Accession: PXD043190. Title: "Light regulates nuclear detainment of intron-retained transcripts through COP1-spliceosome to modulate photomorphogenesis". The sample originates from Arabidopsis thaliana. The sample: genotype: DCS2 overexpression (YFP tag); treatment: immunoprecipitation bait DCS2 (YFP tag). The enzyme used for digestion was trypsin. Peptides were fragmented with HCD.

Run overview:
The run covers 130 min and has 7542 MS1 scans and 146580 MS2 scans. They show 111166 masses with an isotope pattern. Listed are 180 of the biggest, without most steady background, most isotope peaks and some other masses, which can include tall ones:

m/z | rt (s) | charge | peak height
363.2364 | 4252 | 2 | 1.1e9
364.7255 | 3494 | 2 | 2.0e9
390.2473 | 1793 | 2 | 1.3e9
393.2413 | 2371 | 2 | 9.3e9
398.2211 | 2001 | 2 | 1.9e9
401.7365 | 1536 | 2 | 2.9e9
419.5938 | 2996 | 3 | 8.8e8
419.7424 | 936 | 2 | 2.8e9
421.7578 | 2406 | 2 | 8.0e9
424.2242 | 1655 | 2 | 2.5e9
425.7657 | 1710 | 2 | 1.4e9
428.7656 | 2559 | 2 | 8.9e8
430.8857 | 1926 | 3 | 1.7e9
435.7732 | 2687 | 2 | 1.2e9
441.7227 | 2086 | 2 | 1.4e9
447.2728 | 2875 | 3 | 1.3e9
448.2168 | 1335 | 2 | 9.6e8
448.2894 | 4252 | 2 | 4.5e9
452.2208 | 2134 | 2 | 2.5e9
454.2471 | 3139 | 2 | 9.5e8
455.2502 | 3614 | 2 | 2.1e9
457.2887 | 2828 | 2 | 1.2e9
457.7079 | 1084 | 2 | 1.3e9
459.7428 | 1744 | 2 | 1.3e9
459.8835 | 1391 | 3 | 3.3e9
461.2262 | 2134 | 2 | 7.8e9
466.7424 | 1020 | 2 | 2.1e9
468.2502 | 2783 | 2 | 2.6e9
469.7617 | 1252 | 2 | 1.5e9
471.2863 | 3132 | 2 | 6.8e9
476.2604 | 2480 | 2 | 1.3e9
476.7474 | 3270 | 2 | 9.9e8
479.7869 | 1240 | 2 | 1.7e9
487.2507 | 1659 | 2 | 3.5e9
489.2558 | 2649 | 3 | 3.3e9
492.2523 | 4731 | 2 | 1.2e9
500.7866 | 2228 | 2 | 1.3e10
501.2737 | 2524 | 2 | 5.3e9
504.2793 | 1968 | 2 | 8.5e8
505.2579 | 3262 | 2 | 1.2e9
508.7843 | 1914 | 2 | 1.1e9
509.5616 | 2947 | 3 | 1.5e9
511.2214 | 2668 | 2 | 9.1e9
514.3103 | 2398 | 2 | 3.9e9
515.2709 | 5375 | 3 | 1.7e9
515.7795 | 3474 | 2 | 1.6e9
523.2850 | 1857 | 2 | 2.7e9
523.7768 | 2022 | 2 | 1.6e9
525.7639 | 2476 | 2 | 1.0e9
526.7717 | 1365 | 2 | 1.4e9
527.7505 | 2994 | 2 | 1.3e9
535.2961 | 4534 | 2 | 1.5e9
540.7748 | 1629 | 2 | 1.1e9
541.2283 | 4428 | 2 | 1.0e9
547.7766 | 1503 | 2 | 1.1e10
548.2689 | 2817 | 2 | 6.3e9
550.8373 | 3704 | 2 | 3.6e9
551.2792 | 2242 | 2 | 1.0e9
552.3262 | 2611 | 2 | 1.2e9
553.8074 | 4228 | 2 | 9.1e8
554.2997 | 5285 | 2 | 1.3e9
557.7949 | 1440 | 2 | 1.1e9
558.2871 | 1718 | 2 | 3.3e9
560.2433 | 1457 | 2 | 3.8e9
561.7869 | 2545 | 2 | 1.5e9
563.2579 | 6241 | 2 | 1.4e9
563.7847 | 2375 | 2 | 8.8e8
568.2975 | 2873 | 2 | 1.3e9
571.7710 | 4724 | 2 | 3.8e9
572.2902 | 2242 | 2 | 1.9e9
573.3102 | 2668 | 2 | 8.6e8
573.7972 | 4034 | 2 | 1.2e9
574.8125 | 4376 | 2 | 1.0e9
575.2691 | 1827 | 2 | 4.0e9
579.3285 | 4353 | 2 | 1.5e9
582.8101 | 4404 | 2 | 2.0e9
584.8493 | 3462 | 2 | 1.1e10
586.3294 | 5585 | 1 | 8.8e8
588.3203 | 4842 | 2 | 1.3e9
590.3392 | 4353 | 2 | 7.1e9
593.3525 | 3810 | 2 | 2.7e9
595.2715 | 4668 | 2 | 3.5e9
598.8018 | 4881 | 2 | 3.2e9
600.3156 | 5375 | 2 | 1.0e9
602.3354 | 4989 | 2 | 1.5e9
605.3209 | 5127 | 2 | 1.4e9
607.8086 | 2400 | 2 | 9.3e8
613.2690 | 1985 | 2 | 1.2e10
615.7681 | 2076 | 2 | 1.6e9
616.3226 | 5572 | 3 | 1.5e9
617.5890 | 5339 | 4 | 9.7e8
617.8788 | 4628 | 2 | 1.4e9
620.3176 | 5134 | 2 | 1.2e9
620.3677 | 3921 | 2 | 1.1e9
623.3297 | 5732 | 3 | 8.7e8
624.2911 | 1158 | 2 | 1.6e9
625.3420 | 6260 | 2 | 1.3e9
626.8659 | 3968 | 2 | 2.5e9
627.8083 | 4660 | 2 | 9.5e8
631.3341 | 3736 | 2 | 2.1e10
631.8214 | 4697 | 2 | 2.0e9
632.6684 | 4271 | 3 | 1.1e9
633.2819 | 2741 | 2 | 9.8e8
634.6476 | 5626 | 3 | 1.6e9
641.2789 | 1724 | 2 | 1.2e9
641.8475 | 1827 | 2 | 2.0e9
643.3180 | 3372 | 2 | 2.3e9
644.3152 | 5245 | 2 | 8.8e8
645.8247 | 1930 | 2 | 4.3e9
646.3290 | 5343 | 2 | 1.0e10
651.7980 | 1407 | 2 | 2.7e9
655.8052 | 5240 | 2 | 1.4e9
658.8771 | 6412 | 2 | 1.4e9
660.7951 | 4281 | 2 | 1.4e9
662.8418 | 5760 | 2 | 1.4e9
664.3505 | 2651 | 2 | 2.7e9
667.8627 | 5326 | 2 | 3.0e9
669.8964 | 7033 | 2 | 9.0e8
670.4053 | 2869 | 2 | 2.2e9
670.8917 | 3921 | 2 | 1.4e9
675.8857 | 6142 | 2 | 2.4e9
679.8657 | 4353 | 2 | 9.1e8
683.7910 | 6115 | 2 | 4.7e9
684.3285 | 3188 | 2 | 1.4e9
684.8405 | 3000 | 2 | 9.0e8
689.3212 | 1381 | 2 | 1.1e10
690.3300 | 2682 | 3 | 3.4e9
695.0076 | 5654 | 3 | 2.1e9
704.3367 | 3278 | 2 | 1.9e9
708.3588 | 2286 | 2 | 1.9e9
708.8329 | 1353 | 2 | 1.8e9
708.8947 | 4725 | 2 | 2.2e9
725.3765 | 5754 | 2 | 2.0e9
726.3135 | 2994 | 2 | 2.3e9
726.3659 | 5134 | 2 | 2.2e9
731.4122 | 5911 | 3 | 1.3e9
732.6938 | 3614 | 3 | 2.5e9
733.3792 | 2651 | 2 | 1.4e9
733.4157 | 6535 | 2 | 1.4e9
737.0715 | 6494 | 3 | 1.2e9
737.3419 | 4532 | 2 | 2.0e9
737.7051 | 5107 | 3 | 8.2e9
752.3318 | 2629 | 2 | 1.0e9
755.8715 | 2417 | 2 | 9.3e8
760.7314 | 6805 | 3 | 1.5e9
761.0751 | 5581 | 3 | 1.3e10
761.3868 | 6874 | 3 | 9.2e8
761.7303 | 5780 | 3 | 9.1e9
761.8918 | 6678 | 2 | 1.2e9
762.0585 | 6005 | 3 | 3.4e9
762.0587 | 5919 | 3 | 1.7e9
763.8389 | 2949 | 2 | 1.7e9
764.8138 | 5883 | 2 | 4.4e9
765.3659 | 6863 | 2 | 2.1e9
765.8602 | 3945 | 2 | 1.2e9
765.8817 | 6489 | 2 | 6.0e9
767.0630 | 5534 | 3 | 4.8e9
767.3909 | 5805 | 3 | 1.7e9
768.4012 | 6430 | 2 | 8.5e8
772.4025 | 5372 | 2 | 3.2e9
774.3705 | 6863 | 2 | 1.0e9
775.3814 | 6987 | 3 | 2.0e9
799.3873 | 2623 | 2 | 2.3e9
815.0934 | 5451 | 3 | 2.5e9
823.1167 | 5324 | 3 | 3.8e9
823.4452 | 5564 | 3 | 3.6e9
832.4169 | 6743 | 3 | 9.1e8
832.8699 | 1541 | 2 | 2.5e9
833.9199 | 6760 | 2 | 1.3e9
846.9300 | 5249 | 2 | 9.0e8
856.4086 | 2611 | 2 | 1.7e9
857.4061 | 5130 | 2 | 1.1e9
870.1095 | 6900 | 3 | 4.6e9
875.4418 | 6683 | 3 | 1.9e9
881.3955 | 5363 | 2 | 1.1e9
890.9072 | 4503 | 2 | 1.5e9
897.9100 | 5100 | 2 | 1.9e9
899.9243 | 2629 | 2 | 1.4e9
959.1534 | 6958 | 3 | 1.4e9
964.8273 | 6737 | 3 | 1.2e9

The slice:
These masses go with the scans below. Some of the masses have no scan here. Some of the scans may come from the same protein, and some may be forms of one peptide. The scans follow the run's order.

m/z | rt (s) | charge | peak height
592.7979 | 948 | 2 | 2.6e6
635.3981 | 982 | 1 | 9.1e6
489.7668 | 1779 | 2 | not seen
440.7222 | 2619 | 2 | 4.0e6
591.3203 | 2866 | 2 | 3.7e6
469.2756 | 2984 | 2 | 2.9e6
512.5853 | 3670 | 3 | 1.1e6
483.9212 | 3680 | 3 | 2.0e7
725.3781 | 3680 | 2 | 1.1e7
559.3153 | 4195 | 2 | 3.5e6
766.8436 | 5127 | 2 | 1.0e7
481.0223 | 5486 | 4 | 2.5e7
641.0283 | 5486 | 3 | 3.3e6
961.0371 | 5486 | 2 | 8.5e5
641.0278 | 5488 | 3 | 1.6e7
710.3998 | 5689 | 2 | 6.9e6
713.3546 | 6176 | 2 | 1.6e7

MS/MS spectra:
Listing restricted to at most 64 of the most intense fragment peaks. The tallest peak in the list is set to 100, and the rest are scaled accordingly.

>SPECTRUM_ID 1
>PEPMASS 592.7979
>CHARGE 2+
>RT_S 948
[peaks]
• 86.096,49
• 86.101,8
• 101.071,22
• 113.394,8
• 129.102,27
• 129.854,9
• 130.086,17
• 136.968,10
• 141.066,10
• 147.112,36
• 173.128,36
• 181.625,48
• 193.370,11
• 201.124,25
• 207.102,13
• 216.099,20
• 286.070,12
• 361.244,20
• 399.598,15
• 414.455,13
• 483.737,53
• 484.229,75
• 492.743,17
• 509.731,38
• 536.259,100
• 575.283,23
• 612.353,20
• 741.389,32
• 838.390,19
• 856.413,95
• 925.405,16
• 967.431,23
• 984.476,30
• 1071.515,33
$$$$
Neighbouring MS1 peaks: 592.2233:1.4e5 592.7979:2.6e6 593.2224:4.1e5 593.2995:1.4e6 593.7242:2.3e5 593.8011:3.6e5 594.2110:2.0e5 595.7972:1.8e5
Call: LSQDENHTIK [confident, 99%]
Source protein: Serine--glyoxylate aminotransferase (AGT1, Q56YA5)
Ion assignments: 86.096 imm. L/I, 101.071 imm. Q, 129.102 y1-H2O, 130.086 y1-NH3, 147.112 y1, 173.128 a2, 201.124 b2, 216.099 int(SQ), 361.244 y3, 483.737 y8-H2O^2, 484.229 y8-NH3^2, 492.743 y8^2, 536.259 y9^2, 612.353 y5, 741.389 y6, 856.413 y7, 925.405 b8, 984.476 y8, 1071.515 y9

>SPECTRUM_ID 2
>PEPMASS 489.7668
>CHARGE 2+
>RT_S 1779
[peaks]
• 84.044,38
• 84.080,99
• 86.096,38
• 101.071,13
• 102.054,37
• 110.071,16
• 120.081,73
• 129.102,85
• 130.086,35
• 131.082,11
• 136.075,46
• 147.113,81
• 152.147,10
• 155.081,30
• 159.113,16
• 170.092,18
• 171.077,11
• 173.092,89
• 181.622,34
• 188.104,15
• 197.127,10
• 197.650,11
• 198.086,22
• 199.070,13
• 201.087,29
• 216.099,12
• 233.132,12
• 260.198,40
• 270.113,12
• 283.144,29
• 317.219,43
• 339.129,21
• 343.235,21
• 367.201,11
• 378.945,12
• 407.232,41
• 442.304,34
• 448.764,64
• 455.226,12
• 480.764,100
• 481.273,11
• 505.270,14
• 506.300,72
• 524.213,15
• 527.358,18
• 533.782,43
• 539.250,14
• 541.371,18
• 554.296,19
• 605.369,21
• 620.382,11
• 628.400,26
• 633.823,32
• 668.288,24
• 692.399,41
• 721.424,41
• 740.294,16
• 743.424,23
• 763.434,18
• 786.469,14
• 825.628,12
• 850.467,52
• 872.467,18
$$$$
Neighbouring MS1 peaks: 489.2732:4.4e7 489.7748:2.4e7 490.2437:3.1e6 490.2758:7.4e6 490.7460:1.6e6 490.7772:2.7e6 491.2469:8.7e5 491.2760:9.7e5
Call: QSASVVM[+15.9949]IK [confident, 99%]
Source protein: Monodehydroascorbate reductase 4, peroxisomal (MDAR4, Q9LK94)
Ion assignments: 84.044 imm. Q-NH3, 84.080 imm. K-NH3, 86.096 imm. L/I, 101.071 a1, 129.102 y1-H2O, 130.086 y1-NH3, 147.113 y1, 188.104 a2, 198.086 b2-H2O, 199.070 b2-NH3, 216.099 b2, 260.198 y2, 343.235 y3-CH4SO, 407.232 y3, 442.304 y4-CH4SO, 455.226 b5-H2O, 480.764 parent-H2O^2, 506.300 y4, 541.371 y5-CH4SO, 554.296 b6-H2O, 605.369 y5, 628.400 y6-CH4SO, 692.399 y6, 763.434 y7, 786.469 y8-CH4SO, 850.467 y8

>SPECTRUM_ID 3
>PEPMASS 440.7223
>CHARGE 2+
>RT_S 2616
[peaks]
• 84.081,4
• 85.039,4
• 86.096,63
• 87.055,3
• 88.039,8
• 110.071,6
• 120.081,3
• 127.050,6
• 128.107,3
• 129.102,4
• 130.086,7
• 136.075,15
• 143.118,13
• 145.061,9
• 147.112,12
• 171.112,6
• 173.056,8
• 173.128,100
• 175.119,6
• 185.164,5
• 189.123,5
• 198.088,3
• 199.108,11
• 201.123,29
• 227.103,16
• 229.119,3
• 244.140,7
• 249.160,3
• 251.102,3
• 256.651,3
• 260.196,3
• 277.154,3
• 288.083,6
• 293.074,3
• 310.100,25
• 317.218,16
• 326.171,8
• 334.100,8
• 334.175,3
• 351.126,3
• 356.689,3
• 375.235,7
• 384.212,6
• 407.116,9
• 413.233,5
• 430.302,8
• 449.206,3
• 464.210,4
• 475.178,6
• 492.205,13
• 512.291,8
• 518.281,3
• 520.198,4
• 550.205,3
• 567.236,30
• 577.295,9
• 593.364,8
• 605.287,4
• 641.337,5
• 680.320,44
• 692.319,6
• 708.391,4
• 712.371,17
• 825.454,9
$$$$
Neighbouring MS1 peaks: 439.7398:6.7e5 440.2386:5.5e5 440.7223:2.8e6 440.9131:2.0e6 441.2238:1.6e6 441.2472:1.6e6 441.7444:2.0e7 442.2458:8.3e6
Call: DGDYIGIK [probable, 95%]
Source protein: PLAT domain-containing protein 1 (PLAT1, O65660)
Ion assignments: 84.081 imm. K-NH3, 86.096 imm. L/I, 88.039 a1, 129.102 y1-H2O, 130.086 y1-NH3, 136.075 imm. Y, 145.061 a2, 147.112 y1, 173.056 b2, 260.196 y2, 288.083 b3, 317.218 y3, 334.175 int(YIG), 430.302 y4, 449.206 int(GDYI), 593.364 y5, 708.391 y6
Likely co-fragmented peptide: VAPEVIAEHTVR (3+, m/z 440.91): 171.112 b2, 175.119 y1, 375.235 y3, 512.291 y4, 641.337 y5, 712.371 y6, 825.454 y7

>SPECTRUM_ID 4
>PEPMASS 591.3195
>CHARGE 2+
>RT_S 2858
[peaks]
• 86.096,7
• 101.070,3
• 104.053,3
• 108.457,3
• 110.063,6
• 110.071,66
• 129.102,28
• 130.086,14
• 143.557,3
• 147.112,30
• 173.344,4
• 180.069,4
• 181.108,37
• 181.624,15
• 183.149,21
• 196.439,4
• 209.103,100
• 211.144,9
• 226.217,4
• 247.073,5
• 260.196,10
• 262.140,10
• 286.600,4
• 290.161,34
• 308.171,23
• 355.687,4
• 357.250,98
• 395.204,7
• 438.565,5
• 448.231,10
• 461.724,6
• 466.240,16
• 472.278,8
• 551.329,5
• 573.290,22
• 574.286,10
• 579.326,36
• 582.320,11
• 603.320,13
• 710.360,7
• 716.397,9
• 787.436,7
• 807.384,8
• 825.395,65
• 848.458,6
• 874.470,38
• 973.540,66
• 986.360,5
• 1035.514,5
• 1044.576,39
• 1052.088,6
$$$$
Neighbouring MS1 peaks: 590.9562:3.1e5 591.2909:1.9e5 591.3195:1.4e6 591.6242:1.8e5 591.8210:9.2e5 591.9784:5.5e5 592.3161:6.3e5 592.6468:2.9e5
Call: HAVSAIMDPIK [confident, 99%]
Source protein: Monodehydroascorbate reductase 4, peroxisomal (MDAR4, Q9LK94)
Ion assignments: 86.096 imm. L/I, 104.053 imm. M, 110.071 imm. H, 129.102 y1-H2O, 130.086 y1-NH3, 147.112 y1, 181.108 a2, 183.149 int(PI-CO), 209.103 b2, 211.144 int(PI), 247.073 int(MD), 260.196 y2, 290.161 b6^2, 308.171 b3, 355.687 b7^2, 357.250 y3, 395.204 b4, 448.231 b5-H2O, 461.724 b9^2, 466.240 b5, 472.278 y4, 551.329 a6, 579.326 b6, 582.320 parent-H2O^2, 603.320 y5, 710.360 b7, 716.397 y6, 787.436 y7, 807.384 b8-H2O, 825.395 b8, 874.470 y8, 973.540 y9, 1035.514 b10, 1044.576 y10

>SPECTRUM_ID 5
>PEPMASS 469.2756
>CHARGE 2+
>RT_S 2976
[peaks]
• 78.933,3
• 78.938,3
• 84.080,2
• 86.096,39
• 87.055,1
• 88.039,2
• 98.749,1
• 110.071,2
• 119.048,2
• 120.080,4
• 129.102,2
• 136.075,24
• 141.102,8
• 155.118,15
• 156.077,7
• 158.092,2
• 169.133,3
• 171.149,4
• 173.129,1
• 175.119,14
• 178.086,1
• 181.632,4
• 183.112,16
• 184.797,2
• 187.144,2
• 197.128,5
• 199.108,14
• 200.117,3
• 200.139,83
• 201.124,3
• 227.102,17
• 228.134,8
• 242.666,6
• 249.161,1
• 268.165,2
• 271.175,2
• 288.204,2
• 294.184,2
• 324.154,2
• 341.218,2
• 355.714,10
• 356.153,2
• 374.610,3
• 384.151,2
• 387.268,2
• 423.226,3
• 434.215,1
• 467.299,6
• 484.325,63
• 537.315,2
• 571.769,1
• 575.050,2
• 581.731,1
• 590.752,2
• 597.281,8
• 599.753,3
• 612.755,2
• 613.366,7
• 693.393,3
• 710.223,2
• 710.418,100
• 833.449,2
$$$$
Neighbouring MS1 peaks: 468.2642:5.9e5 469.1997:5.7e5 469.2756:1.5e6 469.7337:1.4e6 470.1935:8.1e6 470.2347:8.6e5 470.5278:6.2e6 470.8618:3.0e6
Call: NIPEPVIR [confident, 99%]
Source protein: Serine--glyoxylate aminotransferase (AGT1, Q56YA5)
Ion assignments: 86.096 imm. L/I, 87.055 a1, 158.092 y1-NH3, 169.133 int(PV-CO), 175.119 y1, 197.128 int(PV), 199.108 int(PE-CO), 200.139 a2, 227.102 int(PE), 228.134 b2, 242.666 y4^2, 271.175 y2-NH3, 288.204 y2, 324.154 int(PEP), 355.714 y6^2, 387.268 y3, 423.226 int(PEPV), 467.299 y4-NH3, 484.325 y4, 613.366 y5, 693.393 y6-NH3, 710.418 y6

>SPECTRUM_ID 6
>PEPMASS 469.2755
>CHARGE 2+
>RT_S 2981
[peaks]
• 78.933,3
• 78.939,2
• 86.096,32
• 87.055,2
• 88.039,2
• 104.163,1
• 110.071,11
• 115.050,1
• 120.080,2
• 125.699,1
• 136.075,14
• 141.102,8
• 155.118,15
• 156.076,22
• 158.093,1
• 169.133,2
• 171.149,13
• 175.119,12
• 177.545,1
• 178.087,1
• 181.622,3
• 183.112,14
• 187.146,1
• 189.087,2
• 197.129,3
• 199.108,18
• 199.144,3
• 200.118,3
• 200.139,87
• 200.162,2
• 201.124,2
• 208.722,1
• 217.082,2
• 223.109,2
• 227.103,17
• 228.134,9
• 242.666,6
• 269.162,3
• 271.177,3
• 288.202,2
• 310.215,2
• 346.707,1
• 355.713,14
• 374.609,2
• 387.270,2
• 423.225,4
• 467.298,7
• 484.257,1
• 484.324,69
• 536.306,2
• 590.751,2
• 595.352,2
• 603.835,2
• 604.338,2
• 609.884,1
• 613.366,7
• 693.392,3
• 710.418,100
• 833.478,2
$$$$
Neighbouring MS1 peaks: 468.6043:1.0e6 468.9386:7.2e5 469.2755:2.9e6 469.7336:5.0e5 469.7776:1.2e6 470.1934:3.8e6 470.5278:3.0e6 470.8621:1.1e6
Same precursor as scan 5 and at about the same time. Recurring here: scan 5's y1, y2, y3, y4, y4^2, y5, y6 and y6^2.
Call: NIPEPVIR [confident, 99%]
Source protein: Serine--glyoxylate aminotransferase (AGT1, Q56YA5)
Ion assignments: 86.096 imm. L/I, 87.055 a1, 158.093 y1-NH3, 169.133 int(PV-CO), 175.119 y1, 197.129 int(PV), 199.108 int(PE-CO), 200.139 a2, 227.103 int(PE), 228.134 b2, 242.666 y4^2, 271.177 y2-NH3, 288.202 y2, 310.215 int(PVI), 346.707 y6-H2O^2, 355.713 y6^2, 387.270 y3, 423.225 int(PEPV), 467.298 y4-NH3, 484.324 y4, 536.306 int(PEPVI), 595.352 y5-H2O, 613.366 y5, 693.392 y6-NH3, 710.418 y6

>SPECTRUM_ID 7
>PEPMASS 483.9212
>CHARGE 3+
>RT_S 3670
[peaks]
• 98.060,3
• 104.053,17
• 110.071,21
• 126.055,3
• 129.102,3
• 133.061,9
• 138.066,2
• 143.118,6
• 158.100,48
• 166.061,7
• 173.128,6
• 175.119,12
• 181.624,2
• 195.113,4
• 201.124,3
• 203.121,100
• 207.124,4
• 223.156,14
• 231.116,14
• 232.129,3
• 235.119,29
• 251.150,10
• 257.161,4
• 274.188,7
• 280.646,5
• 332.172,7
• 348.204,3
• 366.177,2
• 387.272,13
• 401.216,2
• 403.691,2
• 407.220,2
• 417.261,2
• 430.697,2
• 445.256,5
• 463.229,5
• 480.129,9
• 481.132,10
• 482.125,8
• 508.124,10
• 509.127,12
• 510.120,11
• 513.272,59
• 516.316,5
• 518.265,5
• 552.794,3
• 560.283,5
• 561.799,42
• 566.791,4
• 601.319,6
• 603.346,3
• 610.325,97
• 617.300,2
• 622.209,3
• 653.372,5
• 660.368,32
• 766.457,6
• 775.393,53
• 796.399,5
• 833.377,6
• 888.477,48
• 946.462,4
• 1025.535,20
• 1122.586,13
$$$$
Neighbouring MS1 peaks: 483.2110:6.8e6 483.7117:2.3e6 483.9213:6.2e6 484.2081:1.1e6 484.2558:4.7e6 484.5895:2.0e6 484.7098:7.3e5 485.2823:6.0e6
Call: MVPPHIDGSEIVR [confident, 99%]
Source protein: Serine--glyoxylate aminotransferase (AGT1, Q56YA5)
Ion assignments: 104.053 imm. M, 110.071 imm. H, 175.119 y1, 195.113 int(PP), 203.121 a2, 207.124 int(PH-CO), 223.156 int(HI-CO), 231.116 b2, 235.119 int(PH), 251.150 int(HI), 257.161 y2-NH3, 274.188 y2, 332.172 int(PPH), 348.204 int(PHI), 366.177 int(HID), 387.272 y3, 407.220 y11^3, 445.256 int(PPHI), 463.229 int(PHID), 513.272 y9^2, 516.316 y4, 552.794 y10-H2O^2, 560.283 int(PPHID), 561.799 y10^2, 601.319 y11-H2O^2, 603.346 y5, 610.325 y11^2, 617.300 int(PPHIDG), 660.368 y6, 775.393 y7, 888.477 y8, 1025.535 y9, 1122.586 y10

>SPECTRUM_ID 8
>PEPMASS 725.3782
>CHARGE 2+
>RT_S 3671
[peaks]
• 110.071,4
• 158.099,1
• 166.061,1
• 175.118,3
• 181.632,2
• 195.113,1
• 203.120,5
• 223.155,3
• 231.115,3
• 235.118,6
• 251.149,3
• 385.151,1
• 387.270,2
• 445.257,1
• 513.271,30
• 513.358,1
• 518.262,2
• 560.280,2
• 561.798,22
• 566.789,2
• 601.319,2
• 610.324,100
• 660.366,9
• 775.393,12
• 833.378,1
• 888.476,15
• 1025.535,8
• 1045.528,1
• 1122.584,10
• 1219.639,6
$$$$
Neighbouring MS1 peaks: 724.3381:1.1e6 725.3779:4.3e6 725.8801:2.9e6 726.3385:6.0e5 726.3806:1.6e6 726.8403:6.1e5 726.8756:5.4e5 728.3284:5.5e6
Same neutral mass as scan 7, in a different charge state and at about the same time. Recurring here: scan 7's y6, y7, y8, y9, y9^2, y10, y10^2 and y11^2.
Call: MVPPHIDGSEIVR [confident, 99%]
Source protein: Serine--glyoxylate aminotransferase (AGT1, Q56YA5)
Ion assignments: 110.071 imm. H, 175.118 y1, 195.113 int(PP), 203.120 a2, 223.155 int(HI-CO), 231.115 b2, 235.118 int(PH), 251.149 int(HI), 387.270 y3, 445.257 int(PPHI), 513.271 y9^2, 560.280 int(PPHID), 561.798 y10^2, 601.319 y11-H2O^2, 610.324 y11^2, 660.366 y6, 775.393 y7, 888.476 y8, 1025.535 y9, 1122.584 y10, 1219.639 y11

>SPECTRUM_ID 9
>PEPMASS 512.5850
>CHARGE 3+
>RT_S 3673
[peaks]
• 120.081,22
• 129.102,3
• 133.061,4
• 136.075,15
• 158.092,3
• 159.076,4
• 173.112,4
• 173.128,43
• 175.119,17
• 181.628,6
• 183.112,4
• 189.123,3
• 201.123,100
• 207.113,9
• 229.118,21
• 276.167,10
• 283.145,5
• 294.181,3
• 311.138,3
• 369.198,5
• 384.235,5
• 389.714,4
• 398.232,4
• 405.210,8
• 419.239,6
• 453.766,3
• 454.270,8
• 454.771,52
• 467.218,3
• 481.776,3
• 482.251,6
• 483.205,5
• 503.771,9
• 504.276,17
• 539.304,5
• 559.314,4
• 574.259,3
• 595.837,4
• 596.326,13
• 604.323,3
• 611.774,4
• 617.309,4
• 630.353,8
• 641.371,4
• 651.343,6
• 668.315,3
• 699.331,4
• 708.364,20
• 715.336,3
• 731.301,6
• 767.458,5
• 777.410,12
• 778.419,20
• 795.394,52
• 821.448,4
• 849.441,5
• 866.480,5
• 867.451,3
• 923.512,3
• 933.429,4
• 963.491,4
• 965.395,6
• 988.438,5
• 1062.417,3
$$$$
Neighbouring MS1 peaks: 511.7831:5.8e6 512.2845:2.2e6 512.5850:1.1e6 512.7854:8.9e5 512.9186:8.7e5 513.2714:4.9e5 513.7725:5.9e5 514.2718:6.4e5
Call: unknown
Several fragments fit a peptide of similar m/z: DLSGFVETR (2+, m/z 512.26): 175.119 y1, 229.118 b2, 276.167 y2, 405.210 y3, 504.276 y4, 651.343 y5, 708.364 y6, 795.394 y7

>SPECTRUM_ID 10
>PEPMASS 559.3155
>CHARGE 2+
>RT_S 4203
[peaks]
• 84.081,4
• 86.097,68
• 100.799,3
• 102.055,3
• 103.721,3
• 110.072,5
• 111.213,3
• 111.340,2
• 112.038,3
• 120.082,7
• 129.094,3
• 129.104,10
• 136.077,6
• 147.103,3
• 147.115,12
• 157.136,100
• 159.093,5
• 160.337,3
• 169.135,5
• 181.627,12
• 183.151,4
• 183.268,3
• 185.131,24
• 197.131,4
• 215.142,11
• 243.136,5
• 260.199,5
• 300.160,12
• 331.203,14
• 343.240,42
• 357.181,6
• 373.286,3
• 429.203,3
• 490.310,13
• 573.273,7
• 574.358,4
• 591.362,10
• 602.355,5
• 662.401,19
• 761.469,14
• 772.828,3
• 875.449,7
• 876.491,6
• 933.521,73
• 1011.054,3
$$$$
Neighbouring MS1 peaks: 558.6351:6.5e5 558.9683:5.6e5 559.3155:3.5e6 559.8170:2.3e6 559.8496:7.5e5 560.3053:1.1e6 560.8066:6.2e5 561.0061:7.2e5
Call: AIGDVATFPVK [confident, 99%]
Source protein: Monodehydroascorbate reductase 4, peroxisomal (MDAR4, Q9LK94)
Ion assignments: 84.081 imm. K-NH3, 86.097 imm. L/I, 120.082 imm. F, 129.104 y1-H2O, 147.115 y1, 157.136 a2, 169.135 int(PV-CO), 185.131 b2, 197.131 int(PV), 343.240 y3, 357.181 b4, 490.310 y4, 591.362 y5, 662.401 y6, 761.469 y7, 876.491 y8, 933.521 y9

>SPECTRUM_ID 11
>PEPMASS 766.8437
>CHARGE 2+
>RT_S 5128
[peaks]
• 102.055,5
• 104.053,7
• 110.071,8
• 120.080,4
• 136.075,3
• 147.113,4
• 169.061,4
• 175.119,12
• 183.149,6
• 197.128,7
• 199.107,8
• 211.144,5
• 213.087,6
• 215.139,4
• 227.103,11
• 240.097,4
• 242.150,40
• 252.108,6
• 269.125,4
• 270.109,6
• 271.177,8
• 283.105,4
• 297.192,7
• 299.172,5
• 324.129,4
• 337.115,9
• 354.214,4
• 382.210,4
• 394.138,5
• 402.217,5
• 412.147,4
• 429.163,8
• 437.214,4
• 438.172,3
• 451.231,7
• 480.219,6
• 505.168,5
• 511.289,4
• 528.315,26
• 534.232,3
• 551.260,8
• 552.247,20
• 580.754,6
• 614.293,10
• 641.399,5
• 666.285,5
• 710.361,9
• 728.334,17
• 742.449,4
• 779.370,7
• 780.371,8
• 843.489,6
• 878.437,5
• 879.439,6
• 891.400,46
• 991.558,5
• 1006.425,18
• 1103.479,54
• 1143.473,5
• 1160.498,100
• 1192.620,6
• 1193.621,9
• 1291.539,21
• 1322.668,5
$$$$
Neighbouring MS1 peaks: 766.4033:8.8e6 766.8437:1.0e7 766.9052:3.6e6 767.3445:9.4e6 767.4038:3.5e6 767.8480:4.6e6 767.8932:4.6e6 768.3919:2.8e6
Call: AGLMGPDYNYFER [confident, 99%]
Source protein: PLAT domain-containing protein 1 (PLAT1, O65660)
Ion assignments: 102.055 imm. E, 104.053 imm. M, 120.080 imm. F, 136.075 imm. Y, 175.119 y1, 213.087 int(PD), 242.150 b3, 270.109 int(GPD), 451.231 y3, 552.247 y8^2, 580.754 y9^2, 614.293 y4, 728.334 y5, 891.400 y6, 1006.425 y7, 1103.479 y8, 1143.473 y9-NH3, 1160.498 y9, 1291.539 y10

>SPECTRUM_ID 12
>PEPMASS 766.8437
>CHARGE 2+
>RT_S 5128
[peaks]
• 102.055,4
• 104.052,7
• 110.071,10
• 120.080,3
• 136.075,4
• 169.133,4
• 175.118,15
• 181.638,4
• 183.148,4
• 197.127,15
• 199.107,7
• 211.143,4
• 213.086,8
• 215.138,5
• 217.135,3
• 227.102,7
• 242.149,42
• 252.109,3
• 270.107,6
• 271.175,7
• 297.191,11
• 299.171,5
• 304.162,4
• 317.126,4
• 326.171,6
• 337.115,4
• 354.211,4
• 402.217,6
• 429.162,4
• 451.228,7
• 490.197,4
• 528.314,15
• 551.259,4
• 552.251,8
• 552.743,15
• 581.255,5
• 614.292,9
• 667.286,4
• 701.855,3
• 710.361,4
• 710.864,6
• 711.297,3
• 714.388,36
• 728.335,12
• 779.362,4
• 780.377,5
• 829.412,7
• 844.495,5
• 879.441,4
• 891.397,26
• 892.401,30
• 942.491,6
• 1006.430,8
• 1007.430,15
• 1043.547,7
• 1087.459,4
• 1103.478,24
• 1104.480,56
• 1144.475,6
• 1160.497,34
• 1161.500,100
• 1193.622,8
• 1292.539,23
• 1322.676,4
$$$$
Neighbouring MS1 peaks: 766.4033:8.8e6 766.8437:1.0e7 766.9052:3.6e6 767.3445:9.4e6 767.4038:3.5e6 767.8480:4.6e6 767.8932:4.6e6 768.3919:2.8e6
Same precursor as scan 11 and at about the same time. Recurring here: that scan's y3, y4, y5, y6, y7, y8, y8^2 and y9.
Call: AGLMGPDYNYFER [confident, 99%]
Source protein: PLAT domain-containing protein 1 (PLAT1, O65660)
Ion assignments: 102.055 imm. E, 104.052 imm. M, 120.080 imm. F, 136.075 imm. Y, 175.118 y1, 242.149 b3, 270.107 int(GPD), 304.162 y2, 451.228 y3, 552.251 y8^2, 614.292 y4, 728.335 y5, 891.397 y6, 1006.430 y7, 1103.478 y8, 1160.497 y9

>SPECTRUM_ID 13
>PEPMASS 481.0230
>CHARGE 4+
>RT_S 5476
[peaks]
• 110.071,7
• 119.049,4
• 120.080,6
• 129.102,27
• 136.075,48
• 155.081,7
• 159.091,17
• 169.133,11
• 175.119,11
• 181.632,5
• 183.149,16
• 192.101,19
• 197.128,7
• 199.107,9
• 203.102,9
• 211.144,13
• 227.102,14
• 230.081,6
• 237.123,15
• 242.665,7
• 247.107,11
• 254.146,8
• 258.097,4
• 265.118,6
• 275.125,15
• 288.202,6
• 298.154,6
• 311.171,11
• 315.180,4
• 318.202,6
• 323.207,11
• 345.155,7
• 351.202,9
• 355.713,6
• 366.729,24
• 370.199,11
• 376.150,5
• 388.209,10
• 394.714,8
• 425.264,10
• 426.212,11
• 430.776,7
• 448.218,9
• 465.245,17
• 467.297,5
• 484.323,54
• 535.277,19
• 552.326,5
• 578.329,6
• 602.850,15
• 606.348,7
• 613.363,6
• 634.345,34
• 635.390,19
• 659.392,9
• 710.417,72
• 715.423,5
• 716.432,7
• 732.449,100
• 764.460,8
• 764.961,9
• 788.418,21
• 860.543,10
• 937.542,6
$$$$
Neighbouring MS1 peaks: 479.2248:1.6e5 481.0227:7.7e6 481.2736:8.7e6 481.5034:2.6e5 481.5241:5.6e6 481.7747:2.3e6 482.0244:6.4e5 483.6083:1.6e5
Compared with scan 5, the neutral mass is about 983.53 Da heavier. Shared peaks include that scan's y1, y2, y4, y4^2, y5, y6 and y6^2.
Call: HHLFVPGPVNIPEPVIR [confident, 99%]
Source protein: Serine--glyoxylate aminotransferase (AGT1, Q56YA5)
Ion assignments: 110.071 imm. H, 120.080 imm. F, 175.119 y1, 242.665 y4^2, 275.125 b2, 288.202 y2, 311.171 int(PVN), 351.202 int(VPGP), 355.713 y6^2, 370.199 b3-H2O, 388.209 b3, 394.714 b7^2, 465.245 int(PGPVN), 467.297 y4-NH3, 484.323 y4, 535.277 b4, 578.329 int(PGPVNI), 606.348 a5, 613.363 y5, 634.345 b5, 710.417 y6, 788.418 b7, 937.542 y8

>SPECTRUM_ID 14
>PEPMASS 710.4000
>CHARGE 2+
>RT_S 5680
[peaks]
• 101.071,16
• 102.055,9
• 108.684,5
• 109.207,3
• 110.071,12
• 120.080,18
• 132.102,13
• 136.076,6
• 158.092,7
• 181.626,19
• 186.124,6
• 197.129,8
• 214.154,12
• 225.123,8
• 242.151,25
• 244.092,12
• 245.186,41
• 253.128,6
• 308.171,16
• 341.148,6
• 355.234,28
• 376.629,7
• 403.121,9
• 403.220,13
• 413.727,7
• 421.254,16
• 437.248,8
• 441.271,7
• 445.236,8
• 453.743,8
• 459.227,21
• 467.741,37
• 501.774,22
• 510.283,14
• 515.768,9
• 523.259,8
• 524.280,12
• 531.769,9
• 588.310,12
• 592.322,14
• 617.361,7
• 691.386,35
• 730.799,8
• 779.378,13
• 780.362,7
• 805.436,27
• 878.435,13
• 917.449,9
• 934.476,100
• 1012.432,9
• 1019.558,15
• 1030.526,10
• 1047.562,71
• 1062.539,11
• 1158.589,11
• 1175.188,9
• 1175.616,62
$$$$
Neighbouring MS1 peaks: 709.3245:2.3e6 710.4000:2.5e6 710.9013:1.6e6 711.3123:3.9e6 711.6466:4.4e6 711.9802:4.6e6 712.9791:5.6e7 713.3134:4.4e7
Call: IGHLGNVNELQLL [confident, 99%]
Source protein: Serine--glyoxylate aminotransferase (AGT1, Q56YA5)
Ion assignments: 101.071 imm. Q, 102.055 imm. E, 110.071 imm. H, 132.102 y1, 214.154 int(LQ-CO), 242.151 int(LQ), 244.092 int(NE), 245.186 y2, 308.171 b3, 355.234 y3-H2O, 403.220 b8^2, 421.254 b4, 459.227 b9-NH3^2, 467.741 b9^2, 515.768 b10-NH3^2, 524.280 b10^2, 588.310 b11^2, 592.322 b6, 691.386 b7, 805.436 b8, 917.449 b9-NH3, 934.476 b9, 1019.558 a10, 1030.526 b10-NH3, 1047.562 b10, 1158.589 b11-NH3, 1175.616 b11

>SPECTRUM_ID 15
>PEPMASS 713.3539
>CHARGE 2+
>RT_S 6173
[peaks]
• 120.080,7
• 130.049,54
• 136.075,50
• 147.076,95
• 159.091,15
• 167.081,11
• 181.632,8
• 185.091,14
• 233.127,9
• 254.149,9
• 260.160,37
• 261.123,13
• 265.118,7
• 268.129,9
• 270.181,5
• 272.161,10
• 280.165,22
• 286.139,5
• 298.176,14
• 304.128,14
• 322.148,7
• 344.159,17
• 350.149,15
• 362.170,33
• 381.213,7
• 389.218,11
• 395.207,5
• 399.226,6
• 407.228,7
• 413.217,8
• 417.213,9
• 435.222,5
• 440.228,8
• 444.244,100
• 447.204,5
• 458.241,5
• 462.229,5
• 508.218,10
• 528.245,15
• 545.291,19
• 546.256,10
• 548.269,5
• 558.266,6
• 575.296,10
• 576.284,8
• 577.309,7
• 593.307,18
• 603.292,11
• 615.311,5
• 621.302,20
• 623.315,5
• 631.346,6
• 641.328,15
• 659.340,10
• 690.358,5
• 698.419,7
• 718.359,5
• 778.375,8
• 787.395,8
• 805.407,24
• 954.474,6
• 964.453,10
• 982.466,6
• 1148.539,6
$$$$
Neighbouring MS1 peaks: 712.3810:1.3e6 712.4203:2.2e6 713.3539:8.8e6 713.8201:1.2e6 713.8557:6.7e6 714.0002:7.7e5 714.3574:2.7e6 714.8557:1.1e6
Call: LGTYWPYTPSIQ [confident, 99%]
Source protein: Serine--glyoxylate aminotransferase (AGT1, Q56YA5)
Ion assignments: 130.049 y1-NH3, 136.075 imm. Y, 147.076 y1, 159.091 imm. W, 167.081 int(PS-H2O), 185.091 int(PS), 233.127 int(PY-CO), 254.149 b3-H2O, 260.160 y2, 261.123 int(PY), 265.118 int(TY), 268.129 int(TPS-H2O), 272.161 b3, 280.165 int(PSI-H2O), 286.139 int(TPS), 298.176 int(PSI), 344.159 int(PYT-H2O), 350.149 int(YW), 362.170 int(PYT), 407.228 a4, 417.213 b4-H2O, 435.222 b4, 444.244 y4, 447.204 int(YWP), 508.218 int(GTYW), 545.291 y5, 546.256 int(PYTPS), 593.307 a5, 603.292 b5-H2O, 621.302 b5, 659.340 int(PYTPSI), 690.358 a6, 718.359 b6, 787.395 y7-H2O, 805.407 y7, 954.474 a8, 964.453 b8-H2O, 982.466 b8, 1148.539 b10-H2O

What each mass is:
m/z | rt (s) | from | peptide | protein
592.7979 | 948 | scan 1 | LSQDENHTIK | AGT1
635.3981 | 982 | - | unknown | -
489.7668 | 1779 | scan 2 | QSASVVM[+15.9949]IK | MDAR4
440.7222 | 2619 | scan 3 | DGDYIGIK | PLAT1
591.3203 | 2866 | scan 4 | HAVSAIMDPIK | MDAR4
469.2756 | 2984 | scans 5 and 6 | NIPEPVIR | AGT1
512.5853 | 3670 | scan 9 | unknown | -
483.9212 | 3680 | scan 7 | MVPPHIDGSEIVR | AGT1
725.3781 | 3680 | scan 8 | MVPPHIDGSEIVR | AGT1
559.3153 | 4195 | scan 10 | AIGDVATFPVK | MDAR4
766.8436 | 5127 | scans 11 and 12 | AGLMGPDYNYFER | PLAT1
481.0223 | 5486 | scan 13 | HHLFVPGPVNIPEPVIR | AGT1
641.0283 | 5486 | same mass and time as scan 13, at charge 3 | HHLFVPGPVNIPEPVIR | AGT1
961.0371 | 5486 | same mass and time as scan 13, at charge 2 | HHLFVPGPVNIPEPVIR | AGT1
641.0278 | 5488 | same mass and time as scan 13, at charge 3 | HHLFVPGPVNIPEPVIR | AGT1
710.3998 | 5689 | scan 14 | IGHLGNVNELQLL | AGT1
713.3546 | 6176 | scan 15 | LGTYWPYTPSIQ | AGT1

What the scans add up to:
- Scans 1, 5, 6, 7, 8, 13, 14 and 15: 6 peptides of Serine--glyoxylate aminotransferase (AGT1, Q56YA5). These scans cover residues 10-26, 130-139, 243-254, 312-324 and 348-360 of its 401 residues.
- Scans 2, 4 and 10: 3 peptides of Monodehydroascorbate reductase 4, peroxisomal (MDAR4, Q9LK94). These scans cover residues 293-303, 323-333 and 448-456 of its 488 residues.
- Scans 3, 11 and 12: 2 peptides of PLAT domain-containing protein 1 (PLAT1, O65660). These scans cover residues 57-64 and 70-82 of its 181 residues.